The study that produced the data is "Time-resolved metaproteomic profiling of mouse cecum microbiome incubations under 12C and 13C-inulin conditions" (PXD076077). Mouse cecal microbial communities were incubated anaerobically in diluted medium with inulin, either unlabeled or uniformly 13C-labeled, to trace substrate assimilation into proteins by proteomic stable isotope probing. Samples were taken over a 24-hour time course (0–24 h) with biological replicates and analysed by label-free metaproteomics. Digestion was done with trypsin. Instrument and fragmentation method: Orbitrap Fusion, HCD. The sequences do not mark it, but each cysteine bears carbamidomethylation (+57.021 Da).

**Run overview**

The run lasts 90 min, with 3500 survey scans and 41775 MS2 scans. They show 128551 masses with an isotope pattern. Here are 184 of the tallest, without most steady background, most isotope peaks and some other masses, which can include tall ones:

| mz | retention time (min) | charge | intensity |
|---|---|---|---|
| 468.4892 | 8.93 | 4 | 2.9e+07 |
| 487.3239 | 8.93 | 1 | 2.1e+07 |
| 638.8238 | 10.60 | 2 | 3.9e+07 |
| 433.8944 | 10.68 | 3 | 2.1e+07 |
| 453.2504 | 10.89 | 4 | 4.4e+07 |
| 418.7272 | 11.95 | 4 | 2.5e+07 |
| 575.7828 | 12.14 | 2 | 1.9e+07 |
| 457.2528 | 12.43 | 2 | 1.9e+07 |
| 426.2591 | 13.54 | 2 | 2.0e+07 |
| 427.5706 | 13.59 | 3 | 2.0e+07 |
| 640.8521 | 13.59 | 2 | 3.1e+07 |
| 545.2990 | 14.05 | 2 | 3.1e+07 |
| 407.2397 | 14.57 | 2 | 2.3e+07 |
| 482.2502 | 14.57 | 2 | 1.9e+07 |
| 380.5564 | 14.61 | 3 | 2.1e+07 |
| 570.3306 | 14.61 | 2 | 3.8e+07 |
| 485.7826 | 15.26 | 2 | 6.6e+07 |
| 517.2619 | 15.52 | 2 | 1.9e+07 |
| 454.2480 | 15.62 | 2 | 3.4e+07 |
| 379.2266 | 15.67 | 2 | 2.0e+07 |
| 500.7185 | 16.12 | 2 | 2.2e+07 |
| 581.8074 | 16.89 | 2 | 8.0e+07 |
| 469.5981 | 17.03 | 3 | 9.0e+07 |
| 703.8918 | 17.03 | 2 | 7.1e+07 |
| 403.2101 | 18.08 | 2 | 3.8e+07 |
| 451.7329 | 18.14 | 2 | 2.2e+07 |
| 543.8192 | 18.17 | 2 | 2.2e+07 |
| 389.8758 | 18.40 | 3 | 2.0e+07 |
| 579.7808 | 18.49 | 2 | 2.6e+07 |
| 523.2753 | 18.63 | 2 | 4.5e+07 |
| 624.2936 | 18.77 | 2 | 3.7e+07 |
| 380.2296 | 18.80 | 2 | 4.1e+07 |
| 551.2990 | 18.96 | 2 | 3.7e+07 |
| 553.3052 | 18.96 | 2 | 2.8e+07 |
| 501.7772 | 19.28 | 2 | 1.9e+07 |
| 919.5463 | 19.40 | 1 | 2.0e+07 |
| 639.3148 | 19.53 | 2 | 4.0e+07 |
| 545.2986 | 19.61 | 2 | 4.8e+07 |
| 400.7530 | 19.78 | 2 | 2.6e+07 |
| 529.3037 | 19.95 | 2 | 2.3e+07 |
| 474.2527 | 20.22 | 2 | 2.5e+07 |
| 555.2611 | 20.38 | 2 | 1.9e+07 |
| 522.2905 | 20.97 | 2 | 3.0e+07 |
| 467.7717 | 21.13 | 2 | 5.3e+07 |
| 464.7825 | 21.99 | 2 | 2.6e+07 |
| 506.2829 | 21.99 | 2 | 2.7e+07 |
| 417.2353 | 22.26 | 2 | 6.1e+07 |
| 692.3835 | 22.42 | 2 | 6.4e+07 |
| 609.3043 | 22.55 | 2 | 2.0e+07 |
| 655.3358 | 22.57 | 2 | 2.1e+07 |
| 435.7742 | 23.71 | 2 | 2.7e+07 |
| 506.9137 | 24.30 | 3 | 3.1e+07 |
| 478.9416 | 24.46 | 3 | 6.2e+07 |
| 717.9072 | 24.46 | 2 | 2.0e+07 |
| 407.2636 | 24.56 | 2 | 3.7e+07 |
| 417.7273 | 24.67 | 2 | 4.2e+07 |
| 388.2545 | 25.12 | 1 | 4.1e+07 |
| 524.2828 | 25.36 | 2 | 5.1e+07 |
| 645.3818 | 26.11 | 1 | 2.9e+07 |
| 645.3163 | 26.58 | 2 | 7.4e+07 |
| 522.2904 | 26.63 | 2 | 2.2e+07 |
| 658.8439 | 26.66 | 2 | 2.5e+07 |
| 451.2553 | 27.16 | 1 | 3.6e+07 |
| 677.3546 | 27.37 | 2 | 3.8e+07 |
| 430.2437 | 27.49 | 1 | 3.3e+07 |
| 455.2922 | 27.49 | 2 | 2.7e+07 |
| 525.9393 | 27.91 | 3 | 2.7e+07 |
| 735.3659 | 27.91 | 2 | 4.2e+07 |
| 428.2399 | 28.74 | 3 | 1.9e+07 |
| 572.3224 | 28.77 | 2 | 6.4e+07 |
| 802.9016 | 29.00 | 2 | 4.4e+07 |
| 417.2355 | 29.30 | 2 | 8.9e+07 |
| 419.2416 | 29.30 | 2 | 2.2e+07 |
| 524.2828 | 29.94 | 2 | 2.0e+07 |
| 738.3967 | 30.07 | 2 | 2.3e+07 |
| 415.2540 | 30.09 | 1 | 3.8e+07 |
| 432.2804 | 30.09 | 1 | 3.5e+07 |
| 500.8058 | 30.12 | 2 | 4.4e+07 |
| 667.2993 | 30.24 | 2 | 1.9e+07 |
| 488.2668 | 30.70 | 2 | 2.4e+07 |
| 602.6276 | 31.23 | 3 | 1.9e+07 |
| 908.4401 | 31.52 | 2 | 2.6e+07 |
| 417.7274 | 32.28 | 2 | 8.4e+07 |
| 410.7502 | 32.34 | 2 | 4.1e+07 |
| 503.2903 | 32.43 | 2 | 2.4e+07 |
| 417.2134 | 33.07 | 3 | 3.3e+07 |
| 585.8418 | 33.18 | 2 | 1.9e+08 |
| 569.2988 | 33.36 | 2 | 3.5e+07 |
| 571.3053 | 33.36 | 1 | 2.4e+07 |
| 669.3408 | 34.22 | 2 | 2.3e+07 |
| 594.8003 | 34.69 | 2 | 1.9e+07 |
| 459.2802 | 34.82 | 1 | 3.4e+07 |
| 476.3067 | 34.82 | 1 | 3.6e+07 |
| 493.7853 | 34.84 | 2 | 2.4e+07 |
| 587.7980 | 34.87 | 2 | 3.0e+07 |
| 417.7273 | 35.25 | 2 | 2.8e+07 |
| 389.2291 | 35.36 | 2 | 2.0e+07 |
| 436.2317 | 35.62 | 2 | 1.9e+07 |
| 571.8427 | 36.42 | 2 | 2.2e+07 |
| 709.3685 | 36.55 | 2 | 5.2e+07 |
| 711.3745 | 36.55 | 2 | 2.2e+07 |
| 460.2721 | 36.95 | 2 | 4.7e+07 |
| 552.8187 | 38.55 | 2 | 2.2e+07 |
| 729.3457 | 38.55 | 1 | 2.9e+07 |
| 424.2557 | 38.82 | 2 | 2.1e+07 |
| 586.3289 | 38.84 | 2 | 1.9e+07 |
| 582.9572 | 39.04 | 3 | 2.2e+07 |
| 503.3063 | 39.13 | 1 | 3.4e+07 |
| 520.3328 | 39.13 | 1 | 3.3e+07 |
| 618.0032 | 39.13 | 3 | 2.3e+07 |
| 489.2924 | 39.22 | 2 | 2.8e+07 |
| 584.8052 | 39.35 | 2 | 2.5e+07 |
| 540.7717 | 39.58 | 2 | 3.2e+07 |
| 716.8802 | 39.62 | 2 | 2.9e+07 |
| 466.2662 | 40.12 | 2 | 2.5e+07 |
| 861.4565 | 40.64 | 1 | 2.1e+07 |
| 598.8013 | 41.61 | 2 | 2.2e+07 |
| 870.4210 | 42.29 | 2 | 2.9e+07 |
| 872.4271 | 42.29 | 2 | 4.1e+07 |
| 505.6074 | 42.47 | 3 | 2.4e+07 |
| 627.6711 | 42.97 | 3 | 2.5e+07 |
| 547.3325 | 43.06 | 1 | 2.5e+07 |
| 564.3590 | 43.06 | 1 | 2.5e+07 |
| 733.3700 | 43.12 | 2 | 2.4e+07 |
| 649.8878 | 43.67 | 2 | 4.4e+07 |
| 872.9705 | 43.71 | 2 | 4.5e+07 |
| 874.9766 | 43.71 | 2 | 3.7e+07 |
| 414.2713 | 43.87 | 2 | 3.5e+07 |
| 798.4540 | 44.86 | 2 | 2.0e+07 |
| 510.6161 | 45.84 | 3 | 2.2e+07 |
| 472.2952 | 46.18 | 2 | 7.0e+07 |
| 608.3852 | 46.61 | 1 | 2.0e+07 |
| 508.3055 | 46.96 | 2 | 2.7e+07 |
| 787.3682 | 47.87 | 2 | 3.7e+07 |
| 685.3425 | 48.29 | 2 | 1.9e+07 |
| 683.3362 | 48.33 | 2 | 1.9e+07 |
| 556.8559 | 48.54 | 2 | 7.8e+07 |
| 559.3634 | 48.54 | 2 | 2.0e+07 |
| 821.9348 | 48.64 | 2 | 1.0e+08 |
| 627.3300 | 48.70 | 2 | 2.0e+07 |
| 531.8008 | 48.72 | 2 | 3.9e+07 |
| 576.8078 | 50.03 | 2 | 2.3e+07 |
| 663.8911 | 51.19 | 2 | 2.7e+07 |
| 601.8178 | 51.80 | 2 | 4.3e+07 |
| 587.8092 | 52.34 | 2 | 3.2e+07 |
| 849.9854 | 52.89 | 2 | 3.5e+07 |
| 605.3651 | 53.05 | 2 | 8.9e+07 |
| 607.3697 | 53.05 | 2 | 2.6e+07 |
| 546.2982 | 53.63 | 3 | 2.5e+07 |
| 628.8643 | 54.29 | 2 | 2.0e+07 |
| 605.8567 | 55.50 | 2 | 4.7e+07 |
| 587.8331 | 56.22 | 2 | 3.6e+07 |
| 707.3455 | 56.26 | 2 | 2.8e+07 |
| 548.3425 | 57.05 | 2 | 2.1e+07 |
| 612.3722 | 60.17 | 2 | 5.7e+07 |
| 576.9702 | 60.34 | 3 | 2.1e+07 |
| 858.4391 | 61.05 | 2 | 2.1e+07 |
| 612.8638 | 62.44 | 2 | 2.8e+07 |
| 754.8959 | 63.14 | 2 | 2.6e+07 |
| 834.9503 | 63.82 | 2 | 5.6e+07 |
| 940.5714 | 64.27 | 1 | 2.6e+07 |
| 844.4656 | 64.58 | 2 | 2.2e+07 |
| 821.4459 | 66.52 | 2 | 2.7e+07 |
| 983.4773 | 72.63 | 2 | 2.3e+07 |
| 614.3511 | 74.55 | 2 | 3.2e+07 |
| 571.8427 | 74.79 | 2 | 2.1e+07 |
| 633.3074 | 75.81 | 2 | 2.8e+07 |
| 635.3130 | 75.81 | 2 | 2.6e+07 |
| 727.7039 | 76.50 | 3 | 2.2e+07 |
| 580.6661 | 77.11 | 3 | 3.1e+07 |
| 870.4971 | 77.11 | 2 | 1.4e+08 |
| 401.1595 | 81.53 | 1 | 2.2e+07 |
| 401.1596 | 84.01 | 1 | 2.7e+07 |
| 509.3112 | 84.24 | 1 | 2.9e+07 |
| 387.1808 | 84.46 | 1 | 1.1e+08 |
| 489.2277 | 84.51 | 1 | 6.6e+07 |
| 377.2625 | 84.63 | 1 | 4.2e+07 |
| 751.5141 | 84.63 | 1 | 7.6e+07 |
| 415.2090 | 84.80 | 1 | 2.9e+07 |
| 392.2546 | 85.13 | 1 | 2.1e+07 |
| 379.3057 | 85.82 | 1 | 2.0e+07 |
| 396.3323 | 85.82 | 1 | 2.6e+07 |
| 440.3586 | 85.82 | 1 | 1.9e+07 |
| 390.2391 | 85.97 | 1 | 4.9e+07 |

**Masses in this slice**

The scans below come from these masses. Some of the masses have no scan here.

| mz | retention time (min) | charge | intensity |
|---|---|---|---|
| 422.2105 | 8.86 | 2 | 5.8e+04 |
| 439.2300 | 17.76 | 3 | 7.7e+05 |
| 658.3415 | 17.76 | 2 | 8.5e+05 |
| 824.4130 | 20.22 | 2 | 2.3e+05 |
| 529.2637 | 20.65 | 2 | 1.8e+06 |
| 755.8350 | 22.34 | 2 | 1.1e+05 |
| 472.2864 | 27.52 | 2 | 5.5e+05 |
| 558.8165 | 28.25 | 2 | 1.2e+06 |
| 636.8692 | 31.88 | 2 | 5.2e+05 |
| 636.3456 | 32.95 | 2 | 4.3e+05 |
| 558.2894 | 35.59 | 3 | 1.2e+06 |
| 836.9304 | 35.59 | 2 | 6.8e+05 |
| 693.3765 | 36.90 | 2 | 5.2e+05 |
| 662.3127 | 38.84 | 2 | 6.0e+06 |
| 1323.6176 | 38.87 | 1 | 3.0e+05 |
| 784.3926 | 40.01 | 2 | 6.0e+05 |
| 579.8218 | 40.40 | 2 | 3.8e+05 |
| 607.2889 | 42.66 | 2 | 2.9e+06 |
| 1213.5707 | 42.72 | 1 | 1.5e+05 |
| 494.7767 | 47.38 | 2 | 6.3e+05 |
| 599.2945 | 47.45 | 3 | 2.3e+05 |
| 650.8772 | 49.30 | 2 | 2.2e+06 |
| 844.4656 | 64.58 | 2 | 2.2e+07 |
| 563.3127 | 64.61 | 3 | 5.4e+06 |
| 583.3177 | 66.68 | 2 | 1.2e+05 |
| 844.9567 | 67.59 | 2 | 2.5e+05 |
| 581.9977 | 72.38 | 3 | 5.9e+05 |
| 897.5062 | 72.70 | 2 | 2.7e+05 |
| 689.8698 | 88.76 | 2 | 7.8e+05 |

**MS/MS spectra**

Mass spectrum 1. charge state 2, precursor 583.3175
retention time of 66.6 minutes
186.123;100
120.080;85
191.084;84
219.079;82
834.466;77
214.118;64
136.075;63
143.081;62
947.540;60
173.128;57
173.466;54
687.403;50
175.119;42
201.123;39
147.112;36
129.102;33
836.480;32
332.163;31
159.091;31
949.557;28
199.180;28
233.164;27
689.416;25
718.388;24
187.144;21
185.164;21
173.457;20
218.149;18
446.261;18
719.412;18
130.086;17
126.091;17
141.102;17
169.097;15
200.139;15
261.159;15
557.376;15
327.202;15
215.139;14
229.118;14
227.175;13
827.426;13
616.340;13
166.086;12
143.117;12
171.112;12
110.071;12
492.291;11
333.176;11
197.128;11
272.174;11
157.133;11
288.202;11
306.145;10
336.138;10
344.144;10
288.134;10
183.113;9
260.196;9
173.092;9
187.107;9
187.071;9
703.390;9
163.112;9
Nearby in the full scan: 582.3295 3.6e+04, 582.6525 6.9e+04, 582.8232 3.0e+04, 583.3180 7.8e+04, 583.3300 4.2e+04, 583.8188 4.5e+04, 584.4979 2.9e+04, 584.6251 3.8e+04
Sequence: SMIFGAILDAK
Est. probability: 99%
Fragment matches: {"immonium F": 120.080, "y1-H2O": 129.102, "y1-NH3": 130.086, "y1": 147.112, "a2": 191.084, "y2-H2O": 200.139, "y2-NH3": 201.123, "y2": 218.149, "b2": 219.079, "b3": 332.163, "y3": 333.176, "y4": 446.261, "y7": 687.403, "y8": 834.466}

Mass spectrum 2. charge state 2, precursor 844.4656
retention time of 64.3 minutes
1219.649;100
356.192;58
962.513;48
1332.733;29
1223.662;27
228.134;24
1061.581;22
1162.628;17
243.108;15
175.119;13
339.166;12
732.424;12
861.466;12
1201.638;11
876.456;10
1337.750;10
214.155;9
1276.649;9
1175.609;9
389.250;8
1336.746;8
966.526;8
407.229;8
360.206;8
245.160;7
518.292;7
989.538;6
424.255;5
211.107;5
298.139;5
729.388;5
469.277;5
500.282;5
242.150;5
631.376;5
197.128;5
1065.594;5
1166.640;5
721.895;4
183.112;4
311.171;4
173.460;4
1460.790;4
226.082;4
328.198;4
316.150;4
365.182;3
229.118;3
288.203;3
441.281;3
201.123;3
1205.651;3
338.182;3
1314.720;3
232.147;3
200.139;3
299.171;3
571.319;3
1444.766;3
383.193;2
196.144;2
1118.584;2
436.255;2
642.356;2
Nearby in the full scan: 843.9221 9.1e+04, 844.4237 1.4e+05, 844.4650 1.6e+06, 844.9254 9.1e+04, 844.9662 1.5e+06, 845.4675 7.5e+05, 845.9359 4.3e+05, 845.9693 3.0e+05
Sequence: LNQIGTVTETLETIR
Est. probability: 99%
Fragment matches: {"y1": 175.119, "internal-TV-H2O": 183.112, "a2": 200.139, "internal-TV": 201.123, "b2-NH3": 211.107, "internal-QI-CO": 214.155, "b2": 228.134, "internal-QI": 242.150, "internal-NQ": 243.108, "y2": 288.203, "internal-QIG": 299.171, "a3": 328.198, "b3-H2O": 338.182, "b3-NH3": 339.166, "b3": 356.192, "y3": 389.250, "a4": 441.281, "b4": 469.277, "y4-H2O": 500.282, "y4": 518.292, "y5": 631.376, "y13-H2O++": 721.895, "y6": 732.424, "y7": 861.466, "y8": 962.513, "y9": 1061.581, "y10": 1162.628, "y11-H2O": 1201.638, "y11": 1219.649, "y12-H2O": 1314.720, "y12": 1332.733, "y13": 1460.790}

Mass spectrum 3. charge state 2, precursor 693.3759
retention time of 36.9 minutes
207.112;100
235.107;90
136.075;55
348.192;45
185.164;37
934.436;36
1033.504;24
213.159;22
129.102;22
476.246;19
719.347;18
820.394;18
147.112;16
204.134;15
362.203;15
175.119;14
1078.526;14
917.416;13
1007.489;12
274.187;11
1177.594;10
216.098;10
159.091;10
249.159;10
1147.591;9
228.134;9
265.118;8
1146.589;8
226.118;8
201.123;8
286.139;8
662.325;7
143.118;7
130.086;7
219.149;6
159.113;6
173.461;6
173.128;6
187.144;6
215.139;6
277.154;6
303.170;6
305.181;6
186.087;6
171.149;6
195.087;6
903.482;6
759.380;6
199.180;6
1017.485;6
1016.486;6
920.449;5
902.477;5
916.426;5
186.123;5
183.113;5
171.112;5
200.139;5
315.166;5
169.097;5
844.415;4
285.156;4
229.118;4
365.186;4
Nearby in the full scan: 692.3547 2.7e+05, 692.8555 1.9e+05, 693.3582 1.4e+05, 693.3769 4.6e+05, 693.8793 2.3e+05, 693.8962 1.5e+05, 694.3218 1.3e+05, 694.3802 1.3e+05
Sequence: KGELTEILHSMK
Est. probability: 55%
Not ruled out: GERVALIGNNGTGK 10%
Fragment matches (top candidate): {"y1-H2O": 129.102, "y1-NH3": 130.086, "y1": 147.112, "b2-NH3": 169.097, "b2": 186.123, "b3": 315.166, "y3": 365.186}

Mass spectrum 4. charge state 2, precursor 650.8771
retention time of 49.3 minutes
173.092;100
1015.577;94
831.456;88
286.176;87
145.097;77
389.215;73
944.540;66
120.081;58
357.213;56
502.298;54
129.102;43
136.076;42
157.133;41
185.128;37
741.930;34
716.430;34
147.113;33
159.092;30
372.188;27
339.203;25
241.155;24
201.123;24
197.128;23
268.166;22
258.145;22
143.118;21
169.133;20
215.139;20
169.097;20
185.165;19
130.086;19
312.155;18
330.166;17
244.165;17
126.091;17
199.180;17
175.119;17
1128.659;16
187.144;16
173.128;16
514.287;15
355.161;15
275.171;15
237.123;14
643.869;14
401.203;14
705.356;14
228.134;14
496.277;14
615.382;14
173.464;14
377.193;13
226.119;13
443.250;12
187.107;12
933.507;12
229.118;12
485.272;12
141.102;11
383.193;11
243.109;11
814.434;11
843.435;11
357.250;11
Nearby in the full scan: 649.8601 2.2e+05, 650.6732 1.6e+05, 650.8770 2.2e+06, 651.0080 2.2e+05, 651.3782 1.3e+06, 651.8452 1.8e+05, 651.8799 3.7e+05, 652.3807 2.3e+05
Sequence: TALALDTIINQK
Est. probability: 55%
Not ruled out: TAIAIDTIINQK 20%; TAIAIDTILNQK 10%; TAIALDTIINQK 10%
Fragment matches (top candidate): {"y1-H2O": 129.102, "y1-NH3": 130.086, "a2": 145.097, "y1": 147.113, "internal-AL-CO": 157.133, "b2": 173.092, "internal-AL": 185.128, "internal-TI-CO": 187.144, "internal-TI-H2O": 197.128, "internal-LD-CO": 201.123, "internal-TI": 215.139, "internal-IN": 228.134, "internal-LD": 229.118, "internal-NQ": 243.109, "y2-NH3": 258.145, "b3-H2O": 268.166, "y2": 275.171, "b3": 286.176, "internal-LDT-H2O": 312.155, "internal-LDT": 330.166, "b4-H2O": 339.203, "b4": 357.213, "y3-NH3": 372.188, "y3": 389.215, "internal-ALDT": 401.203, "internal-LDTI": 443.250, "y4-NH3": 485.272, "y4": 502.298, "y5": 615.382, "y6": 716.430, "y7-NH3": 814.434, "y7": 831.456, "y8": 944.540, "y9": 1015.577, "y10": 1128.659}

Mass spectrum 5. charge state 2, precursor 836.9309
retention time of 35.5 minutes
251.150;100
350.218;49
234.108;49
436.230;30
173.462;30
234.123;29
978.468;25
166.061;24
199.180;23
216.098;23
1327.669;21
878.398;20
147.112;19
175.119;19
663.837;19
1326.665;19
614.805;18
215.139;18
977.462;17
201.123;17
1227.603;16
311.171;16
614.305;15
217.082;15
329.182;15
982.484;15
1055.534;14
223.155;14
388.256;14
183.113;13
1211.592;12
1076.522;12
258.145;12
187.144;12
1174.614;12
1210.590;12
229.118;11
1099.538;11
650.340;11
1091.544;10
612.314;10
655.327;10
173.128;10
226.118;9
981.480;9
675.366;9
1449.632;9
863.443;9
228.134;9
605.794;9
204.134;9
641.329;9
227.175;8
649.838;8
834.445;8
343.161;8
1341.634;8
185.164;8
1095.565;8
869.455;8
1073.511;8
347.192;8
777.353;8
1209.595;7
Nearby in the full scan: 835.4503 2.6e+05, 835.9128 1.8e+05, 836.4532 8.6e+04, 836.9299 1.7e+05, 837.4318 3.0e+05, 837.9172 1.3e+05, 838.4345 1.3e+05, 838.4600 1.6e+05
Sequence: IHVFDKETEQVITN
Est. probability: 99%
Fragment matches: {"y2-H2O": 216.098, "y2-NH3": 217.082, "a2": 223.155, "y2": 234.108, "b2": 251.150, "y3-H2O": 329.182, "y3": 347.192, "b3": 350.218, "b10-NH3++": 605.794, "b5": 612.314, "b10++": 614.305, "b10++ 13C": 614.805, "b11-NH3++": 655.327, "b11++": 663.837, "b7": 869.455, "b9": 1099.538, "b10-H2O": 1209.595, "b10": 1227.603, "b11": 1326.665, "b11 13C": 1327.669}

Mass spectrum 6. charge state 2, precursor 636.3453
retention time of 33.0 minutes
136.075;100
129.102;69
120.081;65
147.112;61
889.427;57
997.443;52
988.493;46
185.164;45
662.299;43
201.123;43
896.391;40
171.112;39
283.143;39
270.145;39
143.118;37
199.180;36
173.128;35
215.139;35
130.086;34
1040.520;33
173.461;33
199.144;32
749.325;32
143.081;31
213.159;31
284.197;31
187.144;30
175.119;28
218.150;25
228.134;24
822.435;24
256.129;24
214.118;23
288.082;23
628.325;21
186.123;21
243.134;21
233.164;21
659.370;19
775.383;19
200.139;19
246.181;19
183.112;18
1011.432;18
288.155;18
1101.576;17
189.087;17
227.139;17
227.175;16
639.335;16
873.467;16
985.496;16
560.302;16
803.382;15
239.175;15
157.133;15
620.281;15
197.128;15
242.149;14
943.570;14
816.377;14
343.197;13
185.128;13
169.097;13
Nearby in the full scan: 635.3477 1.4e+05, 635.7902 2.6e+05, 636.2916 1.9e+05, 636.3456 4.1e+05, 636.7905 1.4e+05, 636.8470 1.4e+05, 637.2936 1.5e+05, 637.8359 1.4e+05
Sequence: VAIVNIGAEEEK
Est. probability: 95%
Fragment matches: {"y1-H2O": 129.102, "y1-NH3": 130.086, "a2": 143.118, "y1": 147.112, "b2": 171.112, "internal-IGA": 242.149, "b3": 284.197, "y6": 662.299, "y7": 775.383, "y8": 889.427, "y9": 988.493, "y10": 1101.576}
Apparently also in the isolation window: SSVTFECDLGR, 2+, precursor 635.79. Ions: y1 175.119, y5 620.281, y6 749.325, y7 896.391, y8 997.443

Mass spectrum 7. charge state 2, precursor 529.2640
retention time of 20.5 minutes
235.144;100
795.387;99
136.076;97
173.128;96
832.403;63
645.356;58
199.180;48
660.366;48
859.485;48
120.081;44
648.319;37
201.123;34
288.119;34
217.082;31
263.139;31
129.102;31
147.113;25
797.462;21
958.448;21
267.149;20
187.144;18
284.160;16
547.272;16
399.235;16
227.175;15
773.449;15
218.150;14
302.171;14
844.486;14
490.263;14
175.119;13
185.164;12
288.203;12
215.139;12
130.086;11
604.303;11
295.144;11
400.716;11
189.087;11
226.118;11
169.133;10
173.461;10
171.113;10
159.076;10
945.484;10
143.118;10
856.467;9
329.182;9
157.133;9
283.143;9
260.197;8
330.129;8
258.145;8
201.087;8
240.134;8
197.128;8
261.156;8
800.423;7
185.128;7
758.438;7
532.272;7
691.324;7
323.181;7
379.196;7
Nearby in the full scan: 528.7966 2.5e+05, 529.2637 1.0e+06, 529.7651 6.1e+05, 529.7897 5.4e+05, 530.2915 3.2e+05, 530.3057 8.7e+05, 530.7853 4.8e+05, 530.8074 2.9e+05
Sequence: no reliable match

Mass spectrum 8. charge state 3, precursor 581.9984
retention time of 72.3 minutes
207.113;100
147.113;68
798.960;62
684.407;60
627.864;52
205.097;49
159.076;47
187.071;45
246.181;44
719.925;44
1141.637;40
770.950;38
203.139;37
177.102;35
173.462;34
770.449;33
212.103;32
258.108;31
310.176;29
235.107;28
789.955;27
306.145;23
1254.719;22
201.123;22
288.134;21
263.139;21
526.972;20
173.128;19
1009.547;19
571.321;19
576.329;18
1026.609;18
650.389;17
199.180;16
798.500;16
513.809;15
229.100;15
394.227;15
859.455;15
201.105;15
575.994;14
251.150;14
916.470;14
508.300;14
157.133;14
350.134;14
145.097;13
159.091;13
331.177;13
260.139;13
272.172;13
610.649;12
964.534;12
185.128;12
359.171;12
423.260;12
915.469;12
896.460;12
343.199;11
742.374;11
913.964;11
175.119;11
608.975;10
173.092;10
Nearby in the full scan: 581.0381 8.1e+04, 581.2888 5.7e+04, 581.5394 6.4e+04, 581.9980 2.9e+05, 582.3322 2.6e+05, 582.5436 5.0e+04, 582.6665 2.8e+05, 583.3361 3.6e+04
Sequence: FGTALLDIDRPWIVK
Est. probability: 99%
Fragment matches: {"internal-TA-CO": 145.097, "y1": 147.113, "internal-AL-CO": 157.133, "internal-GT": 159.076, "immonium W": 159.091, "internal-TA": 173.092, "a2": 177.102, "internal-AL": 185.128, "b2": 205.097, "y2": 246.181, "b3-H2O": 288.134, "b3": 306.145, "internal-GTAL": 343.199, "b4-H2O": 359.171, "y8++": 513.809, "y9++": 571.321, "prec-H2O+++": 575.994, "prec-H2O+++ 13C": 576.329, "y10++": 627.864, "y11++": 684.407, "y12++": 719.925, "y13++": 770.449, "y13++ 13C": 770.950, "y14-H2O++": 789.955, "y6": 798.500, "y14++": 798.960, "y8": 1026.609, "y9": 1141.637, "y10": 1254.719}

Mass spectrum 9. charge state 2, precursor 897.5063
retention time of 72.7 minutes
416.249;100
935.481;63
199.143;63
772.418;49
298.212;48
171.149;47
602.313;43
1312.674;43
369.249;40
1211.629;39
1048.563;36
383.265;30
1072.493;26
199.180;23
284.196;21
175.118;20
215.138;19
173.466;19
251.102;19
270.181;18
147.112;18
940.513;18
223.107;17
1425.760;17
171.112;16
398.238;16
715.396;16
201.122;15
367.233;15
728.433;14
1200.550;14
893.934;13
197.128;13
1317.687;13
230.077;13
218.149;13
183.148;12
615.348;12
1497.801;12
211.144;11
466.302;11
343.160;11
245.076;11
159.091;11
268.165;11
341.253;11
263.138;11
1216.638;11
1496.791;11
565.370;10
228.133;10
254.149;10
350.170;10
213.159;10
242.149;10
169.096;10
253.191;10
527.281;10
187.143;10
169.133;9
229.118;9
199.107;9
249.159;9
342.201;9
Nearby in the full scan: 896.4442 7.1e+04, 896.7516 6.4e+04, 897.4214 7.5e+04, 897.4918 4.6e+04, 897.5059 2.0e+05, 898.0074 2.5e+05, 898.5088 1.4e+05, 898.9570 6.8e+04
Sequence: VVVALTYIYGIGEPTAK
Est. probability: 99%
Fragment matches: {"y1": 147.112, "internal-VA": 171.112, "a2": 171.149, "internal-LT-CO": 187.143, "internal-LT-H2O": 197.128, "internal-PT": 199.107, "b2": 199.143, "y2-NH3": 201.122, "internal-LT": 215.138, "y2": 218.149, "internal-GIG": 228.133, "internal-VVA": 270.181, "internal-VAL": 284.196, "b3": 298.212, "a4": 341.253, "b4": 369.249, "internal-VVAL": 383.265, "y4-H2O": 398.238, "y4": 416.249, "y5-H2O": 527.281, "b6-H2O": 565.370, "y6": 602.313, "y7": 715.396, "b7-H2O": 728.433, "y8": 772.418, "y9": 935.481, "y10": 1048.563, "y11": 1211.629, "y12": 1312.674, "y13": 1425.760, "y14": 1496.791, "y14 13C": 1497.801}

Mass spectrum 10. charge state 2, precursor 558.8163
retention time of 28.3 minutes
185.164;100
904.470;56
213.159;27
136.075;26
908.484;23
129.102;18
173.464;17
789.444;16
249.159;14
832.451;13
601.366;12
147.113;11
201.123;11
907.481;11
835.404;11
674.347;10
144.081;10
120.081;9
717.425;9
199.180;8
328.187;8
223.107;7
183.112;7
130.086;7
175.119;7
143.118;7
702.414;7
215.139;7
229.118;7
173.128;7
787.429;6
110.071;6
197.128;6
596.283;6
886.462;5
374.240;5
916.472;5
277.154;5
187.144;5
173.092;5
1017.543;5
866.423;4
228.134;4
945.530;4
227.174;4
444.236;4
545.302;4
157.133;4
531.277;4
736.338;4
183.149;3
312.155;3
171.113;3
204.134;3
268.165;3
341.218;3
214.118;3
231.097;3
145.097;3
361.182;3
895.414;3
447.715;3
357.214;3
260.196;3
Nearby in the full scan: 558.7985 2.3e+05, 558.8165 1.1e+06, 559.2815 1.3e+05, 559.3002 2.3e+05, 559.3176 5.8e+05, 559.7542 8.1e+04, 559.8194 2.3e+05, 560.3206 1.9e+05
Sequence: VIDSTGGLNLK
Est. probability: 99%
Fragment matches: {"y1-H2O": 129.102, "y1-NH3": 130.086, "internal-GL-CO": 143.118, "y1": 147.113, "internal-GL": 171.113, "a2": 185.164, "internal-ID-CO": 201.123, "b2": 213.159, "internal-LN": 228.134, "internal-ID": 229.118, "y2": 260.196, "b3": 328.187, "internal-LNL": 341.218, "y3-NH3": 357.214, "y3": 374.240, "y6": 601.366, "y7": 702.414, "y8": 789.444, "y9-H2O": 886.462, "y9": 904.470}

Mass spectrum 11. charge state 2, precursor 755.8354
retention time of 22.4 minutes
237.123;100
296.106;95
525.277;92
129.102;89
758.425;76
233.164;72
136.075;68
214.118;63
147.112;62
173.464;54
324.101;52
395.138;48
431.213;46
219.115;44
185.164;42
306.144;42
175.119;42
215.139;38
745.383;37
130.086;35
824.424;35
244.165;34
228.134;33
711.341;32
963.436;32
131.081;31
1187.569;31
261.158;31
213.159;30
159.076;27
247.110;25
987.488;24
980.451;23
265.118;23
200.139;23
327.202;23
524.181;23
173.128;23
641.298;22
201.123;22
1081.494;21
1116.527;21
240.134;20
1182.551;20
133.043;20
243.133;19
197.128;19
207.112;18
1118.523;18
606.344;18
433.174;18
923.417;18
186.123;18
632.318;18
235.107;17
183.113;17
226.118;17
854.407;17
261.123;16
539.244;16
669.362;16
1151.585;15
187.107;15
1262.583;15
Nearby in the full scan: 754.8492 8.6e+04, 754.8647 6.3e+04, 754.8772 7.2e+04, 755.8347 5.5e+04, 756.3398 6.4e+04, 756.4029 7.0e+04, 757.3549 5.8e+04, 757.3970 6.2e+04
Sequence: CYAEYLGEPGSHK
Est. probability: 99%
Fragment matches: {"y1-H2O": 129.102, "y1-NH3": 130.086, "a1": 133.043, "immonium Y": 136.075, "y1": 147.112, "a2": 296.106, "b2": 324.101, "b3": 395.138, "b4": 524.181, "y5": 525.277, "y7": 711.341, "y8": 824.424, "y9": 987.488, "y10": 1116.527, "y11": 1187.569}

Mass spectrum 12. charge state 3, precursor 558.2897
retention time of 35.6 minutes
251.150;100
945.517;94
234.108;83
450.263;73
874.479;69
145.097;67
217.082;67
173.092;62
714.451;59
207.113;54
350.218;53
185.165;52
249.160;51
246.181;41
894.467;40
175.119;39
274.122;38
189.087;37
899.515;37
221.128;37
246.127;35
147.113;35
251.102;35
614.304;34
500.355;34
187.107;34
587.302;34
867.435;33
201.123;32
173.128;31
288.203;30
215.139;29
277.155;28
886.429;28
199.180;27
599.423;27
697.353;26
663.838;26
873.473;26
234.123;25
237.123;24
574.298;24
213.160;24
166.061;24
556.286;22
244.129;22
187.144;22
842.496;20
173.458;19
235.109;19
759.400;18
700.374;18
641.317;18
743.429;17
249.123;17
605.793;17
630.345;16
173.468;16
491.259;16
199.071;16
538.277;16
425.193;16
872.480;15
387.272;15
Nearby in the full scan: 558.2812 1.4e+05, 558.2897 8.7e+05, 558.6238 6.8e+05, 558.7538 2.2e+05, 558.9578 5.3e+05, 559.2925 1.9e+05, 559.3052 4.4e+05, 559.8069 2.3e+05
Same neutral mass as scan 5, at another charge and at about the same time. The peaks in common include scan 5's b2, b3, b10++, b11++ and y2.
Sequence: IHVFDKETEQVITN
Est. probability: 90%
Fragment matches: {"y2-NH3": 217.082, "y2": 234.108, "b2": 251.150, "b3": 350.218, "b10-NH3++": 605.793, "b10++": 614.304, "b11++": 663.838}

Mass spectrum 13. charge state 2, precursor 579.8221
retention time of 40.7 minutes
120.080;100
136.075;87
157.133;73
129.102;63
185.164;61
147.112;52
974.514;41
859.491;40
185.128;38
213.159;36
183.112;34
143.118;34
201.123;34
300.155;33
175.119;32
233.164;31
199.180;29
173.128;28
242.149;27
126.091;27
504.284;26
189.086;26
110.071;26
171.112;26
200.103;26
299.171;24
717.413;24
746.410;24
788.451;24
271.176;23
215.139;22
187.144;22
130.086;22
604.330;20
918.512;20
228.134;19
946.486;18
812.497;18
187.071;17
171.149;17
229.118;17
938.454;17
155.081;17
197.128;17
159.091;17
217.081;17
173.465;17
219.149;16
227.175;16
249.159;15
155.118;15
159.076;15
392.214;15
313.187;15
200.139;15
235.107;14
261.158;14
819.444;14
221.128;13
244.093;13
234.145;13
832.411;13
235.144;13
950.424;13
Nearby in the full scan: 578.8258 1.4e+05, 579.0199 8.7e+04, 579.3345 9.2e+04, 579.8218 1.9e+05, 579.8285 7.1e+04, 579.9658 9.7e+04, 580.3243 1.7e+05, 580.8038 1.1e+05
Sequence: ALDAALSQIEK
Est. probability: 99%
Fragment matches: {"y1-H2O": 129.102, "y1-NH3": 130.086, "y1": 147.112, "a2": 157.133, "b2": 185.128, "b3": 300.155, "y5": 604.330, "y6": 717.413, "y7": 788.451, "y8": 859.491, "y9": 974.514}

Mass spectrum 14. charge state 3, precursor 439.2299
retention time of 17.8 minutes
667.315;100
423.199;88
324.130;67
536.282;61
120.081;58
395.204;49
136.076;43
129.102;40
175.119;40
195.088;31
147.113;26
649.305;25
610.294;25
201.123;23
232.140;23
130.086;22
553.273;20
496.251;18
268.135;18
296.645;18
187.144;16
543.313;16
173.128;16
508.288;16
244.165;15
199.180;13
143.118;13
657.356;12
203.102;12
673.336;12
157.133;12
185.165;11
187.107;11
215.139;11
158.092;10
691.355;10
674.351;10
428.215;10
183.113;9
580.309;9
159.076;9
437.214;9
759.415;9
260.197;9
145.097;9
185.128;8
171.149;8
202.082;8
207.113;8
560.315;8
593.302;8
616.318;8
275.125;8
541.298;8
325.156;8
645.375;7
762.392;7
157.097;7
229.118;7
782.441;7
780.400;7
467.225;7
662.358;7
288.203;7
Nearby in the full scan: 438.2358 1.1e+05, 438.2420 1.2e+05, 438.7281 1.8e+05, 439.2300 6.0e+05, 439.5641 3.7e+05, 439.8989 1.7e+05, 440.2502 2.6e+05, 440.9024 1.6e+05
Sequence: GHEVIIGGGTYGR
Est. probability: 99%
Fragment matches: {"immonium Y": 136.076, "y1-NH3": 158.092, "internal-GT": 159.076, "y1": 175.119, "b2": 195.088, "internal-EV-CO": 201.123, "internal-EV": 229.118, "y2": 232.140, "y5-H2O++": 268.135, "y6-H2O++": 296.645, "b3": 324.130, "y7-H2O++": 325.156, "y3": 395.204, "b4": 423.199, "y4": 496.251, "a5": 508.288, "b5": 536.282, "y5": 553.273, "y6": 610.294, "y7-H2O": 649.305, "y7": 667.315, "y8-H2O": 762.392, "y8": 780.400}

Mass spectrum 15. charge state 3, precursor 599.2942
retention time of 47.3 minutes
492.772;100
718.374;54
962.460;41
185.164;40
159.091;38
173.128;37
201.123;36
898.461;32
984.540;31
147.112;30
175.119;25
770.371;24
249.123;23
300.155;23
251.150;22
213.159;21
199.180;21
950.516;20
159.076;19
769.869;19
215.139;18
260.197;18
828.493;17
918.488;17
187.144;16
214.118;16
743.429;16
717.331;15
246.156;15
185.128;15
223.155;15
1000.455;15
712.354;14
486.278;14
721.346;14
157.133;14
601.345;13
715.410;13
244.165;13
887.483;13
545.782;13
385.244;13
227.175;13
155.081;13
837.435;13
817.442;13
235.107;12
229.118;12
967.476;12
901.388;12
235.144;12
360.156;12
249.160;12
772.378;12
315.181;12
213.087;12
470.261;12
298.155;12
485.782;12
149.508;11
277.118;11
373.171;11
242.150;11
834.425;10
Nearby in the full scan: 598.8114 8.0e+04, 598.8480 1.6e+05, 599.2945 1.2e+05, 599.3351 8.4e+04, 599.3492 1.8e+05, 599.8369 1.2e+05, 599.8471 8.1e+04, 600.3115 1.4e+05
Sequence: TGVDFWKPM[Oxidation]TIEEAR
Est. probability: 99%
Fragment matches: {"b2": 159.076, "immonium W": 159.091, "y1": 175.119, "y2": 246.156, "b4": 373.171, "y9++": 545.782, "y11++": 712.354, "y6": 718.374, "y12++": 769.869, "y12++ 13C": 770.371, "y8-CH4SO": 898.461, "y8": 962.460}

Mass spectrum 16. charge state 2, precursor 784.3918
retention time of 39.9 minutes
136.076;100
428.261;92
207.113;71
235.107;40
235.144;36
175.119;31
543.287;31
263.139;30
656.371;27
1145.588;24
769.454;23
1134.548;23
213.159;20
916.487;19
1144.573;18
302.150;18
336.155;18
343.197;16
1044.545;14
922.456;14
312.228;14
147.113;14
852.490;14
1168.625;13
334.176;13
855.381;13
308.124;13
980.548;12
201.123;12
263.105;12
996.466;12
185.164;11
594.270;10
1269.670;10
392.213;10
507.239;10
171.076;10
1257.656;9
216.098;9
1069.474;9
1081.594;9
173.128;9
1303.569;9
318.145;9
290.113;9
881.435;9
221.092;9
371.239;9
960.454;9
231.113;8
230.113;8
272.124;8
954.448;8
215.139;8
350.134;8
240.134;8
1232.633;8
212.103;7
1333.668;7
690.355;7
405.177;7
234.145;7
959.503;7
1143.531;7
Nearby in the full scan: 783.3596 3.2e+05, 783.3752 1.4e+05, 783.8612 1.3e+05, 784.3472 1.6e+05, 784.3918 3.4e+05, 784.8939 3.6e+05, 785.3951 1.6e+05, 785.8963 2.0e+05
Sequence: AYTSTQM[Oxidation]LLDGPVR
Est. probability: 99%
Fragment matches: {"immonium Y": 136.076, "y1": 175.119, "a2": 207.113, "internal-TQ-H2O": 212.103, "internal-TQ": 230.113, "b2": 235.107, "b3-H2O": 318.145, "b3": 336.155, "y3": 371.239, "b4-H2O": 405.177, "y4": 428.261, "y5": 543.287, "y6": 656.371, "y7": 769.454, "y8-CH4SO": 852.490, "y8": 916.487, "y9-CH4SO": 980.548, "y9": 1044.545, "y10-CH4SO": 1081.594, "y10": 1145.588, "y11-CH4SO": 1168.625, "y11": 1232.633, "y12-CH4SO": 1269.670, "y12": 1333.668}

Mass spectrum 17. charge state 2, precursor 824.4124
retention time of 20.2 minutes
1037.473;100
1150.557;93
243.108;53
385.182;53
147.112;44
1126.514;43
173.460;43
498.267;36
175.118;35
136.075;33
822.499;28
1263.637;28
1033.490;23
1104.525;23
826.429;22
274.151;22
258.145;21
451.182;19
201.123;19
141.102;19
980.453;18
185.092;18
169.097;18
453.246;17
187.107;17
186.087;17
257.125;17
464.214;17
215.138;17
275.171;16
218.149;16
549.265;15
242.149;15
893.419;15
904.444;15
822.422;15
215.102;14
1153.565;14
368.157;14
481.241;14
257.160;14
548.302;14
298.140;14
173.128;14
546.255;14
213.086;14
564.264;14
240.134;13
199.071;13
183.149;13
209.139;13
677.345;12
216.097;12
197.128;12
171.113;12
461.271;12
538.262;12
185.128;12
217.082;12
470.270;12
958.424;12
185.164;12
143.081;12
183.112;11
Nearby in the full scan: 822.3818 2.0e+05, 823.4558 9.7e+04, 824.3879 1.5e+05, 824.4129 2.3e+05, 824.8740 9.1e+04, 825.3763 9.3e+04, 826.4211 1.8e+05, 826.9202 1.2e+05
Sequence: AANQIIGSSEESSVQK
Est. probability: 99%
Fragment matches: {"b2": 143.081, "y1": 147.112, "b3": 257.125, "y2-H2O": 257.160, "y2-NH3": 258.145, "y2": 275.171, "b4-NH3": 368.157, "b4": 385.182, "y4": 461.271, "a5": 470.270, "b5-NH3": 481.241, "b5": 498.267, "y5": 548.302, "y6": 677.345, "y8": 893.419, "y9": 980.453, "y10": 1037.473, "y11": 1150.557, "y12": 1263.637}

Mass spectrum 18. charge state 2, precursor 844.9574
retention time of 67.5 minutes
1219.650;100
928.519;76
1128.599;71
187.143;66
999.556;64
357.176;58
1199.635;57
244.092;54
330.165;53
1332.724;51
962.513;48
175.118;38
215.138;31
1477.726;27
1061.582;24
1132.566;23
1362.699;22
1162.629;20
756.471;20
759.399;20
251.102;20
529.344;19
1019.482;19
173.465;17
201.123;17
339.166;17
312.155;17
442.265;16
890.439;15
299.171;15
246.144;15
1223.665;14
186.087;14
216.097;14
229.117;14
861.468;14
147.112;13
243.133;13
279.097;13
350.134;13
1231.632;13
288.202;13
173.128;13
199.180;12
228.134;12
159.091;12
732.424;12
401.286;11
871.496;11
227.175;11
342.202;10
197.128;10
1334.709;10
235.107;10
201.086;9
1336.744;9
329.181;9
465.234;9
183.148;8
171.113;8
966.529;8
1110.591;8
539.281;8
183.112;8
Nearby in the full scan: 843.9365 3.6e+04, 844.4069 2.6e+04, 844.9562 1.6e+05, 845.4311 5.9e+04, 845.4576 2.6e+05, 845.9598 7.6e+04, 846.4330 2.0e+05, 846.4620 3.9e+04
Relative to scan 2, this peptide measures about 0.98 Da heavier. Recurring here: scan 2's y2, y6, y7, y8, y9, y10, y11 and y12. Moved by the same mass: that scan's b2 to 229.117, b3 to 357.176.
Sequence: LN[Deamidated]QIGTVTETLETIR
Est. probability: 85%
Not ruled out: LNQ[Deamidated]IGTVTETLETIR 10%
Fragment matches (top candidate): {"y1": 175.118, "a2": 201.123, "b2": 229.117, "y2": 288.202, "internal-QIG": 299.171, "internal-VTE-H2O": 312.155, "a3": 329.181, "internal-VTE": 330.165, "b3-H2O": 339.166, "b3": 357.176, "y6": 732.424, "y7": 861.468, "y8": 962.513, "y9": 1061.582, "y10": 1162.629, "y11": 1219.650, "y12": 1332.724}

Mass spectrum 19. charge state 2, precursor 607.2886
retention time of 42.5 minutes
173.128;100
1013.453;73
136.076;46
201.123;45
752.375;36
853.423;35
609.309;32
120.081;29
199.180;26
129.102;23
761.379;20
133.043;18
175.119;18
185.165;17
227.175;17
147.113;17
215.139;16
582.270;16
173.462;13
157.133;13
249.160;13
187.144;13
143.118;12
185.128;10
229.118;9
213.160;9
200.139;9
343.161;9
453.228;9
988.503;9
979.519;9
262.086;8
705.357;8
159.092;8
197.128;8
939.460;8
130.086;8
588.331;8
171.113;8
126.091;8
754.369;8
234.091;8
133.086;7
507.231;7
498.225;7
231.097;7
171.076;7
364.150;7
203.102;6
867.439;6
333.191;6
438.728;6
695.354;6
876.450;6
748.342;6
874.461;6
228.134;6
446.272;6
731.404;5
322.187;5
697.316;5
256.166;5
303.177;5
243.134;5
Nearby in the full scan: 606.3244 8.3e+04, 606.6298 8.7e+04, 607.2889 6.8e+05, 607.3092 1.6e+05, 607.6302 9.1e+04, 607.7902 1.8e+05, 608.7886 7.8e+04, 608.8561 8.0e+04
Sequence: TVCTGIEMFR
Est. probability: 99%
Fragment matches: {"immonium F": 120.081, "immonium C(cam)": 133.043, "internal-GI-CO": 143.118, "internal-GI": 171.113, "a2": 173.128, "y1": 175.119, "b2": 201.123, "internal-IE-CO": 215.139, "internal-CT-CO": 234.091, "internal-IE": 243.134, "internal-CT": 262.086, "y2": 322.187, "y3": 453.228, "y8-H2O++": 498.225, "y8++": 507.231, "y4": 582.270, "y5": 695.354, "y6": 752.375, "y7": 853.423, "y8": 1013.453}

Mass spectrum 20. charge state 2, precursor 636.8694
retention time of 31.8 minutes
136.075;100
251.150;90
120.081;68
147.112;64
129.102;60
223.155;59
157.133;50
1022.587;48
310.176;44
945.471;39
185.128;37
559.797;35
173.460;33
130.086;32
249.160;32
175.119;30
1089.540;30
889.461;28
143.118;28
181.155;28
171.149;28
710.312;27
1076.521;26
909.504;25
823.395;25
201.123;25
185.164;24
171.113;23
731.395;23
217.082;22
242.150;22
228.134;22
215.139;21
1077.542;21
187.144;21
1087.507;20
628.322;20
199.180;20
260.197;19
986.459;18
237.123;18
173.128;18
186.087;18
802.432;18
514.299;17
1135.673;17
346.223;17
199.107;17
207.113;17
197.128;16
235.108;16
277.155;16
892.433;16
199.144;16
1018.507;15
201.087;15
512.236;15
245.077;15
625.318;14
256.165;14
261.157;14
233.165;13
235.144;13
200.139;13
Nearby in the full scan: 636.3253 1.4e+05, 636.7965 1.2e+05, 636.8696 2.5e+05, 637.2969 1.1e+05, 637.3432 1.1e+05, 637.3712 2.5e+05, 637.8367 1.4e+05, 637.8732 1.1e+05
Sequence: HLLGQTLTVYK
Est. probability: 99%
Fragment matches: {"y1-H2O": 129.102, "y1-NH3": 130.086, "immonium Y": 136.075, "y1": 147.112, "a2": 223.155, "b2": 251.150, "y2": 310.176, "b3-H2O": 346.223, "y8": 909.504, "y9": 1022.587, "y10": 1135.673}

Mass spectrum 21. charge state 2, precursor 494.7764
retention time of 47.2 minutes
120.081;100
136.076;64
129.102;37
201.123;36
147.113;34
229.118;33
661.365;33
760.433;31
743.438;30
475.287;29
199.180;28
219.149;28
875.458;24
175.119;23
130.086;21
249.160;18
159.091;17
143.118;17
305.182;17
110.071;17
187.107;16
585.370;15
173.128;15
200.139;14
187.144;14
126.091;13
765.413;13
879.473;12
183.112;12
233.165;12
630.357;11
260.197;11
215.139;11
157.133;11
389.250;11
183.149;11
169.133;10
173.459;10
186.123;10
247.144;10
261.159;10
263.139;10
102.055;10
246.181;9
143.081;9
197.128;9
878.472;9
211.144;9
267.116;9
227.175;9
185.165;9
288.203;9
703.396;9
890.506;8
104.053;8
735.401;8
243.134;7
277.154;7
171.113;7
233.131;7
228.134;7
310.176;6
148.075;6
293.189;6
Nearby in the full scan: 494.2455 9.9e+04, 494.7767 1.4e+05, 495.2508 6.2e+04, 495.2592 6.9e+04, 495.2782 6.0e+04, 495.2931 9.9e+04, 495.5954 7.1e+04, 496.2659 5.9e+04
Sequence: IDVWGIGTK
Est. probability: 99%
Fragment matches: {"y1-H2O": 129.102, "y1-NH3": 130.086, "y1": 147.113, "immonium W": 159.091, "a2": 201.123, "internal-GIG": 228.134, "b2": 229.118, "y3": 305.182, "b3-H2O": 310.176, "y5": 475.287, "y6": 661.365, "y7": 760.433, "y8": 875.458}

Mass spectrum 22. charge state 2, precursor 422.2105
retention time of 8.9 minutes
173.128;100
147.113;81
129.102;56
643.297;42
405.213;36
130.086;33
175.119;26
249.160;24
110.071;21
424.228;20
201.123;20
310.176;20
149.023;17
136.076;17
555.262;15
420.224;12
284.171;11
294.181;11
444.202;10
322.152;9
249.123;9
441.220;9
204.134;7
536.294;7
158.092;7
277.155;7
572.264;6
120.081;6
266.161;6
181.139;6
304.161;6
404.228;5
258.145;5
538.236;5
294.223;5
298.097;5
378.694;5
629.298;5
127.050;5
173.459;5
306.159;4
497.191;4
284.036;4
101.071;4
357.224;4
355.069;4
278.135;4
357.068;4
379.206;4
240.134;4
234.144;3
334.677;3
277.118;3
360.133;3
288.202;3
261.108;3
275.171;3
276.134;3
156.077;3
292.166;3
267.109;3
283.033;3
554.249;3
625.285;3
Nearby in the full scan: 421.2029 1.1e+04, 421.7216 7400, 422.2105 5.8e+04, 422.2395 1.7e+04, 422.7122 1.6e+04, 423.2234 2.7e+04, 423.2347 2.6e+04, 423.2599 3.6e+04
Sequence: SLAQCHK
Est. probability: 95%
Fragment matches: {"immonium Q": 101.071, "immonium H": 110.071, "y1-H2O": 129.102, "y1-NH3": 130.086, "y1": 147.113, "a2": 173.128, "b2": 201.123, "y2-H2O": 266.161, "y2": 284.171, "internal-CH": 298.097, "y5++": 322.152, "internal-AQC": 360.133, "y6++": 378.694, "y3": 444.202, "internal-AQCH": 497.191, "y4-H2O": 554.249, "y4": 572.264, "y5": 643.297}

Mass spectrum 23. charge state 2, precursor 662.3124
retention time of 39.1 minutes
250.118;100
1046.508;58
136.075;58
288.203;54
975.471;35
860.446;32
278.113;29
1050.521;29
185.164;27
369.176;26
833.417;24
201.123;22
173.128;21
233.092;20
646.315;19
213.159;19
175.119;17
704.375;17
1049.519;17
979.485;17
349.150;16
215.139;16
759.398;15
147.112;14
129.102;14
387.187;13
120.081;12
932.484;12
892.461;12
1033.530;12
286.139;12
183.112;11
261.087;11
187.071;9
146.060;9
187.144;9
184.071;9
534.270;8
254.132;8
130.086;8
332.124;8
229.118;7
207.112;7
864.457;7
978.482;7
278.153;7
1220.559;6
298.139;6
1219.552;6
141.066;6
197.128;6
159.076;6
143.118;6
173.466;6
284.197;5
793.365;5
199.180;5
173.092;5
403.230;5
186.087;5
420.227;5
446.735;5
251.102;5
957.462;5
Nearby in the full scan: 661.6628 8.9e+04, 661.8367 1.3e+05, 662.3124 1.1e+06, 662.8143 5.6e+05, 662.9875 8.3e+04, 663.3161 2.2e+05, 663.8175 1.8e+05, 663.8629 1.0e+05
Sequence: NYADTLNEDLR
Est. probability: 99%
Fragment matches: {"immonium Y": 136.075, "internal-AD-CO": 159.076, "y1": 175.119, "internal-AD": 187.071, "internal-TL-CO": 187.144, "internal-TL-H2O": 197.128, "internal-DL-CO": 201.123, "internal-TL": 215.139, "internal-DL": 229.118, "a2": 250.118, "b2-NH3": 261.087, "b2": 278.113, "y2": 288.203, "b3-NH3": 332.124, "b3": 349.150, "y3": 403.230, "y5": 646.315, "y6": 759.398, "y7": 860.446, "y8-H2O": 957.462, "y8": 975.471, "y9": 1046.508}

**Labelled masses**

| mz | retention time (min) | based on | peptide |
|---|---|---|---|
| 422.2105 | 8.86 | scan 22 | SLAQCHK |
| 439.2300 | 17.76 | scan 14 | GHEVIIGGGTYGR |
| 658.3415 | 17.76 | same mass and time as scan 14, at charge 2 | GHEVIIGGGTYGR |
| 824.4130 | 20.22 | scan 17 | AANQIIGSSEESSVQK |
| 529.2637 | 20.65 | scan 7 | unlabelled |
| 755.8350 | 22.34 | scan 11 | CYAEYLGEPGSHK |
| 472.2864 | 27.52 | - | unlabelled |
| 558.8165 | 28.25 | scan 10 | VIDSTGGLNLK |
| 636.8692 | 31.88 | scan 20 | HLLGQTLTVYK |
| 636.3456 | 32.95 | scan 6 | VAIVNIGAEEEK |
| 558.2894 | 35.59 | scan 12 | IHVFDKETEQVITN |
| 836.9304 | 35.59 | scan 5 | IHVFDKETEQVITN |
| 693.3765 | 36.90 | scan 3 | KGELTEILHSMK (uncertain) |
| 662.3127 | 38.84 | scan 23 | NYADTLNEDLR |
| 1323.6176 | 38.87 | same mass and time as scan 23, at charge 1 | NYADTLNEDLR |
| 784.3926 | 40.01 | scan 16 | AYTSTQM[Oxidation]LLDGPVR |
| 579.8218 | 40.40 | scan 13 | ALDAALSQIEK |
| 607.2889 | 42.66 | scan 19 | TVCTGIEMFR |
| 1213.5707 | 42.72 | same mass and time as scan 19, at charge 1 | TVCTGIEMFR |
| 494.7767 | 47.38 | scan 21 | IDVWGIGTK |
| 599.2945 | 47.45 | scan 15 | TGVDFWKPM[Oxidation]TIEEAR |
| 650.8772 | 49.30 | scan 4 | TALALDTIINQK (I or L uncertain) |
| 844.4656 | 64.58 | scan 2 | LNQIGTVTETLETIR |
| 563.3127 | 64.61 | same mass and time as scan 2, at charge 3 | LNQIGTVTETLETIR |
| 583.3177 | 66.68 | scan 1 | SMIFGAILDAK |
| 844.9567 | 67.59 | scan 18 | LN[Deamidated]QIGTVTETLETIR (site uncertain) |
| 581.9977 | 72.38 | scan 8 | FGTALLDIDRPWIVK |
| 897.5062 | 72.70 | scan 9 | VVVALTYIYGIGEPTAK |
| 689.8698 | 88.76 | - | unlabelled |